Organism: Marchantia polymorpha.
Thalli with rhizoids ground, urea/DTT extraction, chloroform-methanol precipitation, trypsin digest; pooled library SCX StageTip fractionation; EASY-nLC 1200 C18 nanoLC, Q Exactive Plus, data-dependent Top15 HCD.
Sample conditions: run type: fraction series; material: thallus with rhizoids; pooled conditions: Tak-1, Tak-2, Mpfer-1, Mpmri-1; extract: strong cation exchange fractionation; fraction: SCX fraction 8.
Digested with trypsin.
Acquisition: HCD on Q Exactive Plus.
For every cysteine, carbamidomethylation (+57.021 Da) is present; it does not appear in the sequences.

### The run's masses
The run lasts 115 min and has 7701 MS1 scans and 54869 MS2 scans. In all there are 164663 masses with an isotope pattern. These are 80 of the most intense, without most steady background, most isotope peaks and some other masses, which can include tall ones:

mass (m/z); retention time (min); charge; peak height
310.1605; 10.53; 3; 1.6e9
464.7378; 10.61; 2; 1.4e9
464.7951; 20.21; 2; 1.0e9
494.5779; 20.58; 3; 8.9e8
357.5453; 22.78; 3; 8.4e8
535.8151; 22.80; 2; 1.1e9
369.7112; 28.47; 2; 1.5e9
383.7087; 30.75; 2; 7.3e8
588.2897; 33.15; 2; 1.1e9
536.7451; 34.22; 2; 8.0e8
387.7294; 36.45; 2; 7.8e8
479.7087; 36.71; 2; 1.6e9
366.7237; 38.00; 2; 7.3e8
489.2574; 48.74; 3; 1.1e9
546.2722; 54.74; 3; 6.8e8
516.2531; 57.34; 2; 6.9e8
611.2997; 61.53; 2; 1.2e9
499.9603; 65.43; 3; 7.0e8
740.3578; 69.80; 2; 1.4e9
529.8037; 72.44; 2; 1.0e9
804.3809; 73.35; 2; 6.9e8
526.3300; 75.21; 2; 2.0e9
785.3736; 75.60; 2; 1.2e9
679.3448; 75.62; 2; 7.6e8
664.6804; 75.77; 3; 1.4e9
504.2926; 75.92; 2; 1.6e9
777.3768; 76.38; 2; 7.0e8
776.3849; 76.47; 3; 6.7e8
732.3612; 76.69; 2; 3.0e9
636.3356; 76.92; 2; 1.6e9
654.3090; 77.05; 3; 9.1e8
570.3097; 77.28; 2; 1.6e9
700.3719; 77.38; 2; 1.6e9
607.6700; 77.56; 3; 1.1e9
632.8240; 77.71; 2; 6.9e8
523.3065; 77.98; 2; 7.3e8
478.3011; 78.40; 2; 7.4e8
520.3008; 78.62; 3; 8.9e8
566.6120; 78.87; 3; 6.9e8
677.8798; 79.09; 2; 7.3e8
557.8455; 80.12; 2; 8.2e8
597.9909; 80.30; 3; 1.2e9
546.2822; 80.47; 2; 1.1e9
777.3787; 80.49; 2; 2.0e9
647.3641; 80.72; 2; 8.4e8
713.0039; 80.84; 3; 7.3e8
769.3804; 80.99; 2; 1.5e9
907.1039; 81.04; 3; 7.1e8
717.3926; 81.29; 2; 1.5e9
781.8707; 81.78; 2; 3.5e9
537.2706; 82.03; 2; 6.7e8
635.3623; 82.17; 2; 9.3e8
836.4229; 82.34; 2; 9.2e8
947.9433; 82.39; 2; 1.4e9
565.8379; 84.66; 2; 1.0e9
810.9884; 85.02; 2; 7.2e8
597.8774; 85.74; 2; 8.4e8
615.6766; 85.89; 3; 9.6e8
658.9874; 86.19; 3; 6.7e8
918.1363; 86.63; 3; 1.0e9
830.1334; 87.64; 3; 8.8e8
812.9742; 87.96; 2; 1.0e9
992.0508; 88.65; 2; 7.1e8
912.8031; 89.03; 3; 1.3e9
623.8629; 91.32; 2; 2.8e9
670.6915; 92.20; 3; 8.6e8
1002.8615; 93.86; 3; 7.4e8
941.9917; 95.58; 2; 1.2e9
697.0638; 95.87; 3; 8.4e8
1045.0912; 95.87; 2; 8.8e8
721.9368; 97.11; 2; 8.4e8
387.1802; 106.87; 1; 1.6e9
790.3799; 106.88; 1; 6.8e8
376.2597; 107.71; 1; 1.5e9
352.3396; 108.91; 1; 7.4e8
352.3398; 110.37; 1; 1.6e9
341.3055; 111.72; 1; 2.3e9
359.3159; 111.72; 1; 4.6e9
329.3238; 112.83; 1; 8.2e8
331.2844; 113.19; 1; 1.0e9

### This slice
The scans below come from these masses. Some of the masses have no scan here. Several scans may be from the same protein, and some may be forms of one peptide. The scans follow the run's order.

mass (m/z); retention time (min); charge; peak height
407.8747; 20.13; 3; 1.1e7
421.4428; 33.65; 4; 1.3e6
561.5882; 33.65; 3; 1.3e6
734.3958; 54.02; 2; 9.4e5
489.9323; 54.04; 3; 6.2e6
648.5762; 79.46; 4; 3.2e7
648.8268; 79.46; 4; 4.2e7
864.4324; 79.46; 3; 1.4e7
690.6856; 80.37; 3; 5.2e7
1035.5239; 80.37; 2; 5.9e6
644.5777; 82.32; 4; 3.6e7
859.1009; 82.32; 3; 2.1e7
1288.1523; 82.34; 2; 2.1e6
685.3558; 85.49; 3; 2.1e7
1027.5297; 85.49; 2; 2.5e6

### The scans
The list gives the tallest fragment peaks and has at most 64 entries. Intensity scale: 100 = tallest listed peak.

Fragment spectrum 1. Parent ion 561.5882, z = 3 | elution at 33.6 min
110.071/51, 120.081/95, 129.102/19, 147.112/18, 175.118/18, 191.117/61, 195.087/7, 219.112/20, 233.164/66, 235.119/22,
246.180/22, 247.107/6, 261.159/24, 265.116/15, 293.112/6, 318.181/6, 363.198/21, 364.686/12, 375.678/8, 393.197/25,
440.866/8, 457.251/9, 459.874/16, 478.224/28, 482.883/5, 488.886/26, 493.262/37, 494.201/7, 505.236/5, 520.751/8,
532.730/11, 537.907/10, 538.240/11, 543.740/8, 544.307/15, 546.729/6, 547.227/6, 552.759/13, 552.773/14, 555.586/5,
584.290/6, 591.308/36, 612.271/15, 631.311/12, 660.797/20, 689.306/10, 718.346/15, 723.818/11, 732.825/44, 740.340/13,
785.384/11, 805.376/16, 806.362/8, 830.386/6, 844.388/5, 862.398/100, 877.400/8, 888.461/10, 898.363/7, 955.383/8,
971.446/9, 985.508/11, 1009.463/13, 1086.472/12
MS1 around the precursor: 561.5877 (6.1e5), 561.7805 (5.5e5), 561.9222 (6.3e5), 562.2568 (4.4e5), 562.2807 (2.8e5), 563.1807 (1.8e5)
Sequences that fit:
#1 AFSGPHDADGHLDTSR (secure)
Source protein: N-acyl-aliphatic-L-amino acid amidohydrolase (AXG93_2175s1240, A0A176W7E3)
What each peak is: immonium H = 110.071, immonium F = 120.081, y1 = 175.118, a2 = 191.117, int GH = 195.087, b2 = 219.112, int PH = 235.119, y3 = 363.198, y6 2+ = 364.686, y7 2+ = 393.197, y13 3+ = 459.874, y4 = 478.224, y14 3+ = 488.886, y15 3+ = 537.907, y15 3+ 13C = 538.240, y10 2+ = 543.740, b11 2+ = 546.729, b11 2+ 13C = 547.227, p-H2O 3+ = 555.586, y5 = 591.308, y11 2+ = 612.271, y13 2+ = 689.306, y14-H2O 2+ = 723.818, y14 2+ = 732.825, y7 = 785.384, y15 2+ = 806.362, b9 = 898.363, b10 = 955.383, y9 = 971.446, y10 = 1086.472

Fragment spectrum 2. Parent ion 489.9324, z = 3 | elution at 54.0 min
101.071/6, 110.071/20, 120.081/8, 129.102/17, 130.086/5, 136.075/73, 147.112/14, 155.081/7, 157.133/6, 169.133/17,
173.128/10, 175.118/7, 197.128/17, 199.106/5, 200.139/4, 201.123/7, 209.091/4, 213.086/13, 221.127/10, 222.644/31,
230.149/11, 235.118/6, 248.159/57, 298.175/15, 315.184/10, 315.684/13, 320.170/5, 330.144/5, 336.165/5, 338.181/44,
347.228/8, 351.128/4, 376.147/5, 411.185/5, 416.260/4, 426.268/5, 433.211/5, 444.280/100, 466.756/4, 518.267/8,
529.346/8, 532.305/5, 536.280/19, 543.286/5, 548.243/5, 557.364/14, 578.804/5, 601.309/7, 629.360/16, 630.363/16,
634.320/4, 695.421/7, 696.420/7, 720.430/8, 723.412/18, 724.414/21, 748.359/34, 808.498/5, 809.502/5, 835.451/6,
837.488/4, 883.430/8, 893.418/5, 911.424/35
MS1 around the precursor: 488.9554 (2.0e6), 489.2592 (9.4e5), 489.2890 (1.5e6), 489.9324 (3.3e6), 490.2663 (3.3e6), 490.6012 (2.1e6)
Sequences that fit:
#1 TVHPTPDYLPVTK (secure)
Source protein: N-acyl-aliphatic-L-amino acid amidohydrolase (AXG93_2175s1240, A0A176W7E3)
What each peak is: immonium H = 110.071, y1-H2O = 129.102, y1-NH3 = 130.086, immonium Y = 136.075, y1 = 147.112, int PV-CO = 169.133, a2 = 173.128, int PV = 197.128, int PT = 199.106, b2 = 201.123, int PD = 213.086, y4 2+ = 222.644, y2-H2O = 230.149, int HP = 235.118, y2 = 248.159, int PVT = 298.175, b3-H2O = 320.170, int HPT = 336.165, b3 = 338.181, y3 = 347.228, int PDY = 376.147, int PTPD = 411.185, y4-H2O = 426.268, y4 = 444.280, y8 2+ = 466.756, b5-H2O = 518.267, b5 = 536.280, y5 = 557.364, y6 = 720.430, b7 = 748.359, y7 = 835.451, a8 = 883.430, b8-H2O = 893.418, b8 = 911.424

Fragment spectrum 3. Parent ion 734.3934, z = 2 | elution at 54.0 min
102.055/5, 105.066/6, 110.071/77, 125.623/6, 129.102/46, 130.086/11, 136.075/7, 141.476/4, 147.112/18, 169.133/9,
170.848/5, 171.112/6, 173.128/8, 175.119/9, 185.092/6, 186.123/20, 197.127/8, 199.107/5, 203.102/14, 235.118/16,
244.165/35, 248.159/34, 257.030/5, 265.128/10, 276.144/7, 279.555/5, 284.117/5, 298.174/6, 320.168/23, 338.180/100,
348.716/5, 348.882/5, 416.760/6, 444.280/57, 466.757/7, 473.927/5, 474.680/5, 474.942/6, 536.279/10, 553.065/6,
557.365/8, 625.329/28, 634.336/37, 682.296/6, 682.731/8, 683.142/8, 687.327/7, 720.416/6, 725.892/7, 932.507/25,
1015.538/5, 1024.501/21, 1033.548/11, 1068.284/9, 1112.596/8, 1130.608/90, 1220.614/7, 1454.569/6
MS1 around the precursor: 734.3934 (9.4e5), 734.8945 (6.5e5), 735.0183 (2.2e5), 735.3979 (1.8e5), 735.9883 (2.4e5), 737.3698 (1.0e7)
Same neutral mass as scan 2, in a different charge state and at about the same time. Recurring here: scan 2's b3, b5, y1, y2, y4, y5, y6 and y8 2+.
Sequences that fit:
#1 TVHPTPDYLPVTK (secure)
Source protein: N-acyl-aliphatic-L-amino acid amidohydrolase (AXG93_2175s1240, A0A176W7E3)
What each peak is: immonium H = 110.071, y1-H2O = 129.102, y1-NH3 = 130.086, immonium Y = 136.075, y1 = 147.112, int PV-CO = 169.133, int PT-CO = 171.112, a2 = 173.128, int PV = 197.127, int PT = 199.107, int HP = 235.118, y2 = 248.159, int PVT = 298.174, b3-H2O = 320.168, b3 = 338.180, y4 = 444.280, y8 2+ = 466.757, b5 = 536.279, y5 = 557.365, y11-H2O 2+ = 625.329, y11 2+ = 634.336, int PTPDYL = 687.327, y6 = 720.416, p-NH3 2+ = 725.892, y8 = 932.507, y9-H2O = 1015.538, b9 = 1024.501, y9 = 1033.548, y10-H2O = 1112.596, y10 = 1130.608, b11 = 1220.614

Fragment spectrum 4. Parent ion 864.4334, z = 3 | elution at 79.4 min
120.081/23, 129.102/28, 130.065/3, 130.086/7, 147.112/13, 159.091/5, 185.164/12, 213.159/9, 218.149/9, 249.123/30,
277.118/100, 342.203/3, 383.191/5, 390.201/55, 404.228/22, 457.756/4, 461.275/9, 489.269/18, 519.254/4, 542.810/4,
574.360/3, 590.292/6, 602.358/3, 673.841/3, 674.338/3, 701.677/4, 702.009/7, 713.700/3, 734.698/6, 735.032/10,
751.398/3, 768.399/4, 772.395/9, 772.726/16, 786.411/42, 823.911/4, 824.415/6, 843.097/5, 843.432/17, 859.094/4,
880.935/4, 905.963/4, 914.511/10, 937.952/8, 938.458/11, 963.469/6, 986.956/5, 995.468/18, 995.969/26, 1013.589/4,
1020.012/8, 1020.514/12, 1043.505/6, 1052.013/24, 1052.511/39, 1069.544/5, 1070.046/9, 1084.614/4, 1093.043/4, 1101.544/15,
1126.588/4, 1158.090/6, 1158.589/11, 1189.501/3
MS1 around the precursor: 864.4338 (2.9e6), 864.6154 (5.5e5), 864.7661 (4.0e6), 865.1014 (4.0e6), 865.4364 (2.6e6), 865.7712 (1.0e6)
Sequences that fit:
#1 FEIVLDNNGKDM(+15.99)DAVKPVADWAK (secure)
Source protein: NAD-dependent epimerase/dehydratase domain-containing protein (AXG93_369s1400, A0A176VVE5)
What each peak is: immonium F = 120.081, y1-H2O = 129.102, y1-NH3 = 130.086, y1 = 147.112, immonium W = 159.091, int IV-CO = 185.164, int IV = 213.159, y2 = 218.149, a2 = 249.123, b2 = 277.118, int EIV = 342.203, int PVAD = 383.191, b3 = 390.201, y3 = 404.228, y8 2+ = 457.756, a4 = 461.275, b4 = 489.269, y4 = 519.254, y10 2+ = 542.810, a5 = 574.360, y5 = 590.292, b5 = 602.358, y12 2+ = 673.841, y12 2+ 13C = 674.338, y20 3+ = 734.698, y20 3+ 13C = 735.032, y7-H2O = 768.399, y21 3+ = 772.395, y21 3+ 13C = 772.726, y7 = 786.411, y15 2+ = 823.911, y15 2+ 13C = 824.415, p-CH4SO 3+ = 843.097, y16 2+ = 880.935, y8 = 914.511, y17 2+ = 937.952, y17 2+ 13C = 938.458, y18-CH4SO 2+ = 963.469, y18-NH3 2+ = 986.956, y18 2+ = 995.468, y18 2+ 13C = 995.969, y19-CH4SO 2+ = 1020.012, y19-CH4SO 2+ 13C = 1020.514, y19-NH3 2+ = 1043.505, y19 2+ = 1052.013, y19 2+ 13C = 1052.511, y20-CH4SO 2+ = 1069.544, y20-CH4SO 2+ 13C = 1070.046, y10 = 1084.614, y20 2+ = 1101.544, y21 2+ = 1158.090, y21 2+ 13C = 1158.589

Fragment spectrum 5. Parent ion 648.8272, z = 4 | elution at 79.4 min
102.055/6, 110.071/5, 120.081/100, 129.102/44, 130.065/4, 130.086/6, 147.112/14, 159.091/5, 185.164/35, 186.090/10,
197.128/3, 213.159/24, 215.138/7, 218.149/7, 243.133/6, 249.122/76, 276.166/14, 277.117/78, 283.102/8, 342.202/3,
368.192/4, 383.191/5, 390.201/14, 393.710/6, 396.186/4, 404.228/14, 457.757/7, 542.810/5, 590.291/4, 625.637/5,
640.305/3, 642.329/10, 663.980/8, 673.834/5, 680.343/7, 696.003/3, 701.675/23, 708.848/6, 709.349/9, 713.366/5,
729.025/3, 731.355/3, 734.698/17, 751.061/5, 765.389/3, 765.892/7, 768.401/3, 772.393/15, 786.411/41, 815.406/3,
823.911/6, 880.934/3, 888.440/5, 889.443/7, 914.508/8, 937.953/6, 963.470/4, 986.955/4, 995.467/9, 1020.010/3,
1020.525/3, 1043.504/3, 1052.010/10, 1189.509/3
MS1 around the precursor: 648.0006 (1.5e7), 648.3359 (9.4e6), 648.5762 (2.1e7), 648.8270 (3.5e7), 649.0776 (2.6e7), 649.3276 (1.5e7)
Sequences that fit:
#1 FEIVLDNNGKDM(+15.99)DAVKPVADWAK with an M+1 precursor (secure)
Source protein: NAD-dependent epimerase/dehydratase domain-containing protein (AXG93_369s1400, A0A176VVE5)
What each peak is: immonium E = 102.055, immonium F = 120.081, y1-H2O = 129.102, y1-NH3 = 130.086, y1 = 147.112, immonium W = 159.091, int IV-CO = 185.164, int PV = 197.128, int IV = 213.159, int EI-CO = 215.138, y2 = 218.149, int EI = 243.133, a2 = 249.122, b2 = 277.117, int EIV = 342.202, int PVAD = 383.191, b3 = 390.201, y7 2+ = 393.710, y3 = 404.228, y8 2+ = 457.757, y10 2+ = 542.810, y5 = 590.291, y17 3+ = 625.637, int PVADWA = 640.305, y18 3+ = 663.980, y12 2+ = 673.834, y19 3+ = 701.675, y13 2+ = 731.355, y20 3+ = 734.698, y7-H2O = 768.401, y21 3+ = 772.393, y7 = 786.411, y22 3+ = 815.406, y15 2+ = 823.911, y16 2+ = 880.934, y8 = 914.508, y17 2+ = 937.953, y18-CH4SO 2+ = 963.470, y18-NH3 2+ = 986.955, y18 2+ = 995.467, y19-CH4SO 2+ = 1020.010, y19-NH3 2+ = 1043.504, y19 2+ = 1052.010

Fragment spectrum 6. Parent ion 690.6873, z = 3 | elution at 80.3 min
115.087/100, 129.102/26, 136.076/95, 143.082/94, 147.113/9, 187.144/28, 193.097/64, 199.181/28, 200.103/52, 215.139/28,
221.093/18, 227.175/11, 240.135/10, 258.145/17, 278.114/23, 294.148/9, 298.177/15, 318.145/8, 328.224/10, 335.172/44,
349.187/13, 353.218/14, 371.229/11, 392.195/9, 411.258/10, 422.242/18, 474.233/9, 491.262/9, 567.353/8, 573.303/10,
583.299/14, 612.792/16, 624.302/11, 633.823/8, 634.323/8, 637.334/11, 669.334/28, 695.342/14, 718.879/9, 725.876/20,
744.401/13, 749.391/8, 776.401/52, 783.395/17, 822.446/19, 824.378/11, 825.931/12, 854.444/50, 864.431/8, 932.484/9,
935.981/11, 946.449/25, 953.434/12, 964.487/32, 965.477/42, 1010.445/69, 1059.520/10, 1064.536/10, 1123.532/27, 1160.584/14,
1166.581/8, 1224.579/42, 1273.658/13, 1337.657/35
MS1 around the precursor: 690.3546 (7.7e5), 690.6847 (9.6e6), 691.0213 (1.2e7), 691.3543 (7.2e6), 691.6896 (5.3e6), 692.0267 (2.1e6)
Sequences that fit:
#1 AAGYGVTILTLGEEASDKM(+15.99)K (secure)
Source protein: NAD-dependent epimerase/dehydratase domain-containing protein (AXG93_369s1400, A0A176VVE5)
What each peak is: a2 = 115.087, y1-H2O = 129.102, immonium Y = 136.076, b2 = 143.082, y1 = 147.113, int TI-CO = 187.144, int GY-CO = 193.097, int IL-CO = 199.181, b3 = 200.103, int TI = 215.139, int GY = 221.093, int IL = 227.175, int GVT-H2O = 240.135, int GVT = 258.145, int GYG = 278.114, y2 = 294.148, int TIL = 328.224, int GVTI = 371.229, y3 = 422.242, y11 2+ = 612.792, y5 = 624.302, y12-CH4SO 2+ = 637.334, y12 2+ = 669.334, y6 = 695.342, y13 2+ = 725.876, y14-CH4SO 2+ = 744.401, y14 2+ = 776.401, y16-CH4SO 2+ = 822.446, y7 = 824.378, y15 2+ = 825.931, y16 2+ = 854.444, y18-CH4SO 2+ = 932.484, y17 2+ = 935.981, y9-CH4SO = 946.449, y18 2+ = 964.487, y9 = 1010.445, y10 = 1123.532, y11-CH4SO = 1160.584, y11 = 1224.579, y12-CH4SO = 1273.658, y12 = 1337.657

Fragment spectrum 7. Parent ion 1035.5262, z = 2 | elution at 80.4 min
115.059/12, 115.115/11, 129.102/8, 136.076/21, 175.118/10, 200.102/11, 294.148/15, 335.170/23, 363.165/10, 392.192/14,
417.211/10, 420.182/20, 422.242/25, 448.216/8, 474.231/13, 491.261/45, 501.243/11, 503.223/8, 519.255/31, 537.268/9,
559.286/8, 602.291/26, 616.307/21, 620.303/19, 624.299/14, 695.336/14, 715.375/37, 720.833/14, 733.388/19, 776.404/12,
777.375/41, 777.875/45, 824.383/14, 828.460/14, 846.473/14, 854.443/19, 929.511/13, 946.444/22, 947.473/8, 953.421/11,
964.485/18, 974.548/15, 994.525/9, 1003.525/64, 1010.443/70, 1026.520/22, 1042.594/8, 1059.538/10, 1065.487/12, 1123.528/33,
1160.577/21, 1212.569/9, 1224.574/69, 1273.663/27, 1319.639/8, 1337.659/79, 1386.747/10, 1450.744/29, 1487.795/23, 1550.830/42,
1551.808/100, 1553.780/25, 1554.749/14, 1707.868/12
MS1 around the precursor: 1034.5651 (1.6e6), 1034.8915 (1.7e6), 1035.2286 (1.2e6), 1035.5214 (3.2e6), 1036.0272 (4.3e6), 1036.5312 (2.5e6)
Same neutral mass as scan 6, at another charge and at about the same time. Recurring here: that scan's y7, y9, y10, y11, y12, y14 2+, y16 2+ and y18 2+.
Sequences that fit:
#1 AAGYGVTILTLGEEASDKM(+15.99)K (secure)
Source protein: NAD-dependent epimerase/dehydratase domain-containing protein (AXG93_369s1400, A0A176VVE5)
What each peak is: y1-H2O = 129.102, immonium Y = 136.076, b3 = 200.102, y2 = 294.148, a4 = 335.170, b4 = 363.165, y3 = 422.242, a6 = 491.261, b6-H2O = 501.243, b6 = 519.255, y4 = 537.268, b7-H2O = 602.291, b7 = 620.303, y5 = 624.299, y6 = 695.336, b8-H2O = 715.375, b8 = 733.388, y14 2+ = 776.404, y7 = 824.383, b9-H2O = 828.460, b9 = 846.473, y16 2+ = 854.443, b10-H2O = 929.511, y9-CH4SO = 946.444, y8 = 953.421, y18 2+ = 964.485, p-CH4SO 2+ = 1003.525, y9 = 1010.443, p-H2O 2+ = 1026.520, b11-H2O = 1042.594, y10 = 1123.528, y11-CH4SO = 1160.577, y11 = 1224.574, y12-CH4SO = 1273.663, y12-H2O = 1319.639, y12 = 1337.659, y13-CH4SO = 1386.747, y13 = 1450.744, y14-CH4SO = 1487.795, y16 = 1707.868

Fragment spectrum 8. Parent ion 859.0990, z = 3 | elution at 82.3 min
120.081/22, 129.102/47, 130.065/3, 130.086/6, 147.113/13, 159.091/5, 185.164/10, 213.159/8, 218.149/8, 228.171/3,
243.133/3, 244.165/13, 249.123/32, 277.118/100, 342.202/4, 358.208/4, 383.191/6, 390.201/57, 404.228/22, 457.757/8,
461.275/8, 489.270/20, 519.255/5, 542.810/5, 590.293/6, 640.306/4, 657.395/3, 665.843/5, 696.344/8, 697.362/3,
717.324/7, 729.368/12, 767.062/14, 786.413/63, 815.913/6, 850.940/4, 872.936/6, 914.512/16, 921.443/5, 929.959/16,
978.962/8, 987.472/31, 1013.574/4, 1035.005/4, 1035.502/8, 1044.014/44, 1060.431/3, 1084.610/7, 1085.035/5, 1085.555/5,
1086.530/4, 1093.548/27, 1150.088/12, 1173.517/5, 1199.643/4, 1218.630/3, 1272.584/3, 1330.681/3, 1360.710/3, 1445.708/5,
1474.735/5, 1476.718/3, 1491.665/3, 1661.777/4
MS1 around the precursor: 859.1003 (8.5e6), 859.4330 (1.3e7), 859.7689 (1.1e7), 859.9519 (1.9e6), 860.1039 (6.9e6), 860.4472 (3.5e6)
Relative to scan 4, the neutral mass is about 16.00 Da lighter. The peaks in common include scan 4's y3, y4, y5, y7, y8, y8 2+, y10 and y10 2+. Moved by the same mass, divided by the ion's charge: that scan's y12 2+ to 665.843, y15 2+ to 815.913, y16 2+ to 872.936, y17 2+ to 929.959, y18 2+ to 987.472.
Sequences that fit:
#1 FEIVLDNNGKDMDAVKPVADWAK (secure)
Source protein: NAD-dependent epimerase/dehydratase domain-containing protein (AXG93_369s1400, A0A176VVE5)
What each peak is: immonium F = 120.081, y1-H2O = 129.102, y1-NH3 = 130.086, y1 = 147.113, immonium W = 159.091, int IV-CO = 185.164, int IV = 213.159, y2 = 218.149, int VK = 228.171, int EI = 243.133, a2 = 249.123, b2 = 277.118, int EIV = 342.202, int PVAD = 383.191, b3 = 390.201, y3 = 404.228, y8 2+ = 457.757, a4 = 461.275, b4 = 489.270, y4 = 519.255, y10 2+ = 542.810, y5 = 590.293, int PVADWA = 640.306, y12 2+ = 665.843, y20 3+ = 729.368, y21 3+ = 767.062, y7 = 786.413, y15 2+ = 815.913, y16 2+ = 872.936, y8 = 914.512, y17-NH3 2+ = 921.443, y17 2+ = 929.959, y18-NH3 2+ = 978.962, y18 2+ = 987.472, y9 = 1013.574, y19-H2O 2+ = 1035.005, y19-NH3 2+ = 1035.502, y19 2+ = 1044.014, y10 = 1084.610, y20-NH3 2+ = 1085.035, b20 2+ = 1086.530, y20 2+ = 1093.548, y21 2+ = 1150.088, y11 = 1199.643, y12 = 1330.681, y13 = 1445.708, b13 = 1491.665, b15 = 1661.777

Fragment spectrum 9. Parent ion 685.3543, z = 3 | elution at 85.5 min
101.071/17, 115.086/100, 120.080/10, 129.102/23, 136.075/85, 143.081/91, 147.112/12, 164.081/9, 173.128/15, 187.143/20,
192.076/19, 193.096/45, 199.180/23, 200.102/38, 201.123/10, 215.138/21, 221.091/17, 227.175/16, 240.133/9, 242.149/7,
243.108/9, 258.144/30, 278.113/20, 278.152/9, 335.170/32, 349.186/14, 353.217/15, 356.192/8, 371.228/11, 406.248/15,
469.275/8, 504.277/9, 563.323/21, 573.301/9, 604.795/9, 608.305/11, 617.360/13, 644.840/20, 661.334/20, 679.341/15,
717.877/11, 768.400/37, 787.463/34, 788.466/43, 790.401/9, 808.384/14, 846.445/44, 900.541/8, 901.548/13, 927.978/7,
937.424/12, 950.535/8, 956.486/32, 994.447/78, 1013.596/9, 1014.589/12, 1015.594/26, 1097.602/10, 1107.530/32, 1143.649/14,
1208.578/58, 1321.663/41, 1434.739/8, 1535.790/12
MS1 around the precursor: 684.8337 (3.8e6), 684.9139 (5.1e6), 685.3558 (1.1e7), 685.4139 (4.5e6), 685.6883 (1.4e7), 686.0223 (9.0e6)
Relative to scan 7, this peptide measures about 16.00 Da lighter. The peaks in common include scan 7's b3. Shifted by that mass: scan 7's y2 to 278.152, y3 to 406.248, y5 to 608.305, y6 to 679.341, y7 to 808.384.
Sequences that fit:
#1 AAGYGVTILTLGEEASDKMK (secure)
Source protein: NAD-dependent epimerase/dehydratase domain-containing protein (AXG93_369s1400, A0A176VVE5)
What each peak is: a2 = 115.086, y1-H2O = 129.102, immonium Y = 136.075, b2 = 143.081, y1 = 147.112, int VT-CO = 173.128, int TI-CO = 187.143, int GY-CO = 193.096, b3 = 200.102, int VT = 201.123, int TI = 215.138, int GY = 221.091, int GVT-H2O = 240.133, int GVT = 258.144, int GYG = 278.113, y2 = 278.152, int GVTI = 371.228, y3 = 406.248, y11 2+ = 604.795, y5 = 608.305, y12 2+ = 661.334, y6 = 679.341, y13 2+ = 717.877, y14 2+ = 768.400, y7 = 808.384, y16 2+ = 846.445, y17 2+ = 927.978, y8 = 937.424, y18 2+ = 956.486, y9 = 994.447, y10 = 1107.530, y11 = 1208.578, y12 = 1321.663, y13 = 1434.739, y14 = 1535.790
Probable co-eluting peptide: ILQNLGLIDITR, 2+, precursor 684.91. Ions: b2 = 227.175, b4 = 469.275, y4 = 504.277, y5 = 617.360, y7 = 787.463, y9 = 1014.589

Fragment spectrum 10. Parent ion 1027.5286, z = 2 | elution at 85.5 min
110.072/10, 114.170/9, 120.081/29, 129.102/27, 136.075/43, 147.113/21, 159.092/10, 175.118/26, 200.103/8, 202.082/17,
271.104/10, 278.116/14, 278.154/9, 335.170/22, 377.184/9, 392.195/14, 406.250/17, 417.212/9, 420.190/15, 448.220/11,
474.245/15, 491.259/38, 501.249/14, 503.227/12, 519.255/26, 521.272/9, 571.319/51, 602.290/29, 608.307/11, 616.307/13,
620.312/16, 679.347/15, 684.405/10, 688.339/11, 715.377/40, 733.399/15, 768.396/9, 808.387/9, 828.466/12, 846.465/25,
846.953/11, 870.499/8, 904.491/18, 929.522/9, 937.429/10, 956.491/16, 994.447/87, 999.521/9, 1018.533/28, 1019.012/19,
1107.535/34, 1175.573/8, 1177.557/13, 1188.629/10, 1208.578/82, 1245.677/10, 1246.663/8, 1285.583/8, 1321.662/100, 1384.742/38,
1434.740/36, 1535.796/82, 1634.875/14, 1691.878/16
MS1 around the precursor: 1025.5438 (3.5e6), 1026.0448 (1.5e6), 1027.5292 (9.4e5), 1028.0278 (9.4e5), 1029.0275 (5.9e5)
The same neutral mass as scan 9, at another charge and at about the same time. Recurring here: scan 9's y9, y10, y11, y12, y13, y14, y14 2+ and y18 2+.
Sequences that fit:
#1 AAGYGVTILTLGEEASDKMK (secure)
Source protein: NAD-dependent epimerase/dehydratase domain-containing protein (AXG93_369s1400, A0A176VVE5)
What each peak is: y1-H2O = 129.102, immonium Y = 136.075, y1 = 147.113, b3 = 200.103, int GYG = 278.116, y2 = 278.154, int GYGV = 377.184, a5 = 392.195, y3 = 406.250, b5 = 420.190, a6 = 491.259, b6-H2O = 501.249, b6 = 519.255, y4 = 521.272, b7-H2O = 602.290, y5 = 608.307, b7 = 620.312, y6 = 679.347, b8-H2O = 715.377, b8 = 733.399, y14 2+ = 768.396, y7 = 808.387, b9-H2O = 828.466, b9 = 846.465, b10-H2O = 929.522, y8 = 937.429, y18 2+ = 956.491, y9 = 994.447, p-H2O 2+ = 1018.533, p-NH3 2+ = 1019.012, y10 = 1107.535, y11 = 1208.578, b13 = 1246.663, y12 = 1321.662, y13 = 1434.740, y14 = 1535.796, y15 = 1634.875, y16 = 1691.878

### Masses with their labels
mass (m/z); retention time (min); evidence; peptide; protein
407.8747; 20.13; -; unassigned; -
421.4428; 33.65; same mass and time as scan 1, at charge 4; AFSGPHDADGHLDTSR; N-acyl-aliphatic-L-amino acid amidohydrolase (A0A176W7E3)
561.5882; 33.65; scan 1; AFSGPHDADGHLDTSR; N-acyl-aliphatic-L-amino acid amidohydrolase (A0A176W7E3)
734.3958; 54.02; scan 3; TVHPTPDYLPVTK; N-acyl-aliphatic-L-amino acid amidohydrolase (A0A176W7E3)
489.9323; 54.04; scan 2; TVHPTPDYLPVTK; N-acyl-aliphatic-L-amino acid amidohydrolase (A0A176W7E3)
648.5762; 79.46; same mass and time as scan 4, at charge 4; FEIVLDNNGKDM(+15.99)DAVKPVADWAK; NAD-dependent epimerase/dehydratase domain-containing protein (A0A176VVE5)
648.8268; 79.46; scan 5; FEIVLDNNGKDM(+15.99)DAVKPVADWAK with an M+1 precursor; NAD-dependent epimerase/dehydratase domain-containing protein (A0A176VVE5)
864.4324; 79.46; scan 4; FEIVLDNNGKDM(+15.99)DAVKPVADWAK; NAD-dependent epimerase/dehydratase domain-containing protein (A0A176VVE5)
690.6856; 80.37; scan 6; AAGYGVTILTLGEEASDKM(+15.99)K; NAD-dependent epimerase/dehydratase domain-containing protein (A0A176VVE5)
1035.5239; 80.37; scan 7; AAGYGVTILTLGEEASDKM(+15.99)K; NAD-dependent epimerase/dehydratase domain-containing protein (A0A176VVE5)
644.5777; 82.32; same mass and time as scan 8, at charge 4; FEIVLDNNGKDMDAVKPVADWAK; NAD-dependent epimerase/dehydratase domain-containing protein (A0A176VVE5)
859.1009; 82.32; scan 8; FEIVLDNNGKDMDAVKPVADWAK; NAD-dependent epimerase/dehydratase domain-containing protein (A0A176VVE5)
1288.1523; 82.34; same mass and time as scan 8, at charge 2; FEIVLDNNGKDMDAVKPVADWAK; NAD-dependent epimerase/dehydratase domain-containing protein (A0A176VVE5)
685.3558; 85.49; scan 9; AAGYGVTILTLGEEASDKMK; NAD-dependent epimerase/dehydratase domain-containing protein (A0A176VVE5)
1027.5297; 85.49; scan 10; AAGYGVTILTLGEEASDKMK; NAD-dependent epimerase/dehydratase domain-containing protein (A0A176VVE5)

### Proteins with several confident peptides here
- Scans 1, 2 and 3: 2 peptides of N-acyl-aliphatic-L-amino acid amidohydrolase (AXG93_2175s1240, A0A176W7E3). These scans cover residues 105-117 and 510-525 of its 585 residues.
- Scans 4, 5, 6, 7, 8, 9 and 10: 2 peptides of NAD-dependent epimerase/dehydratase domain-containing protein (AXG93_369s1400, A0A176VVE5). These scans cover residues 114-133 and 220-242 of its 468 residues.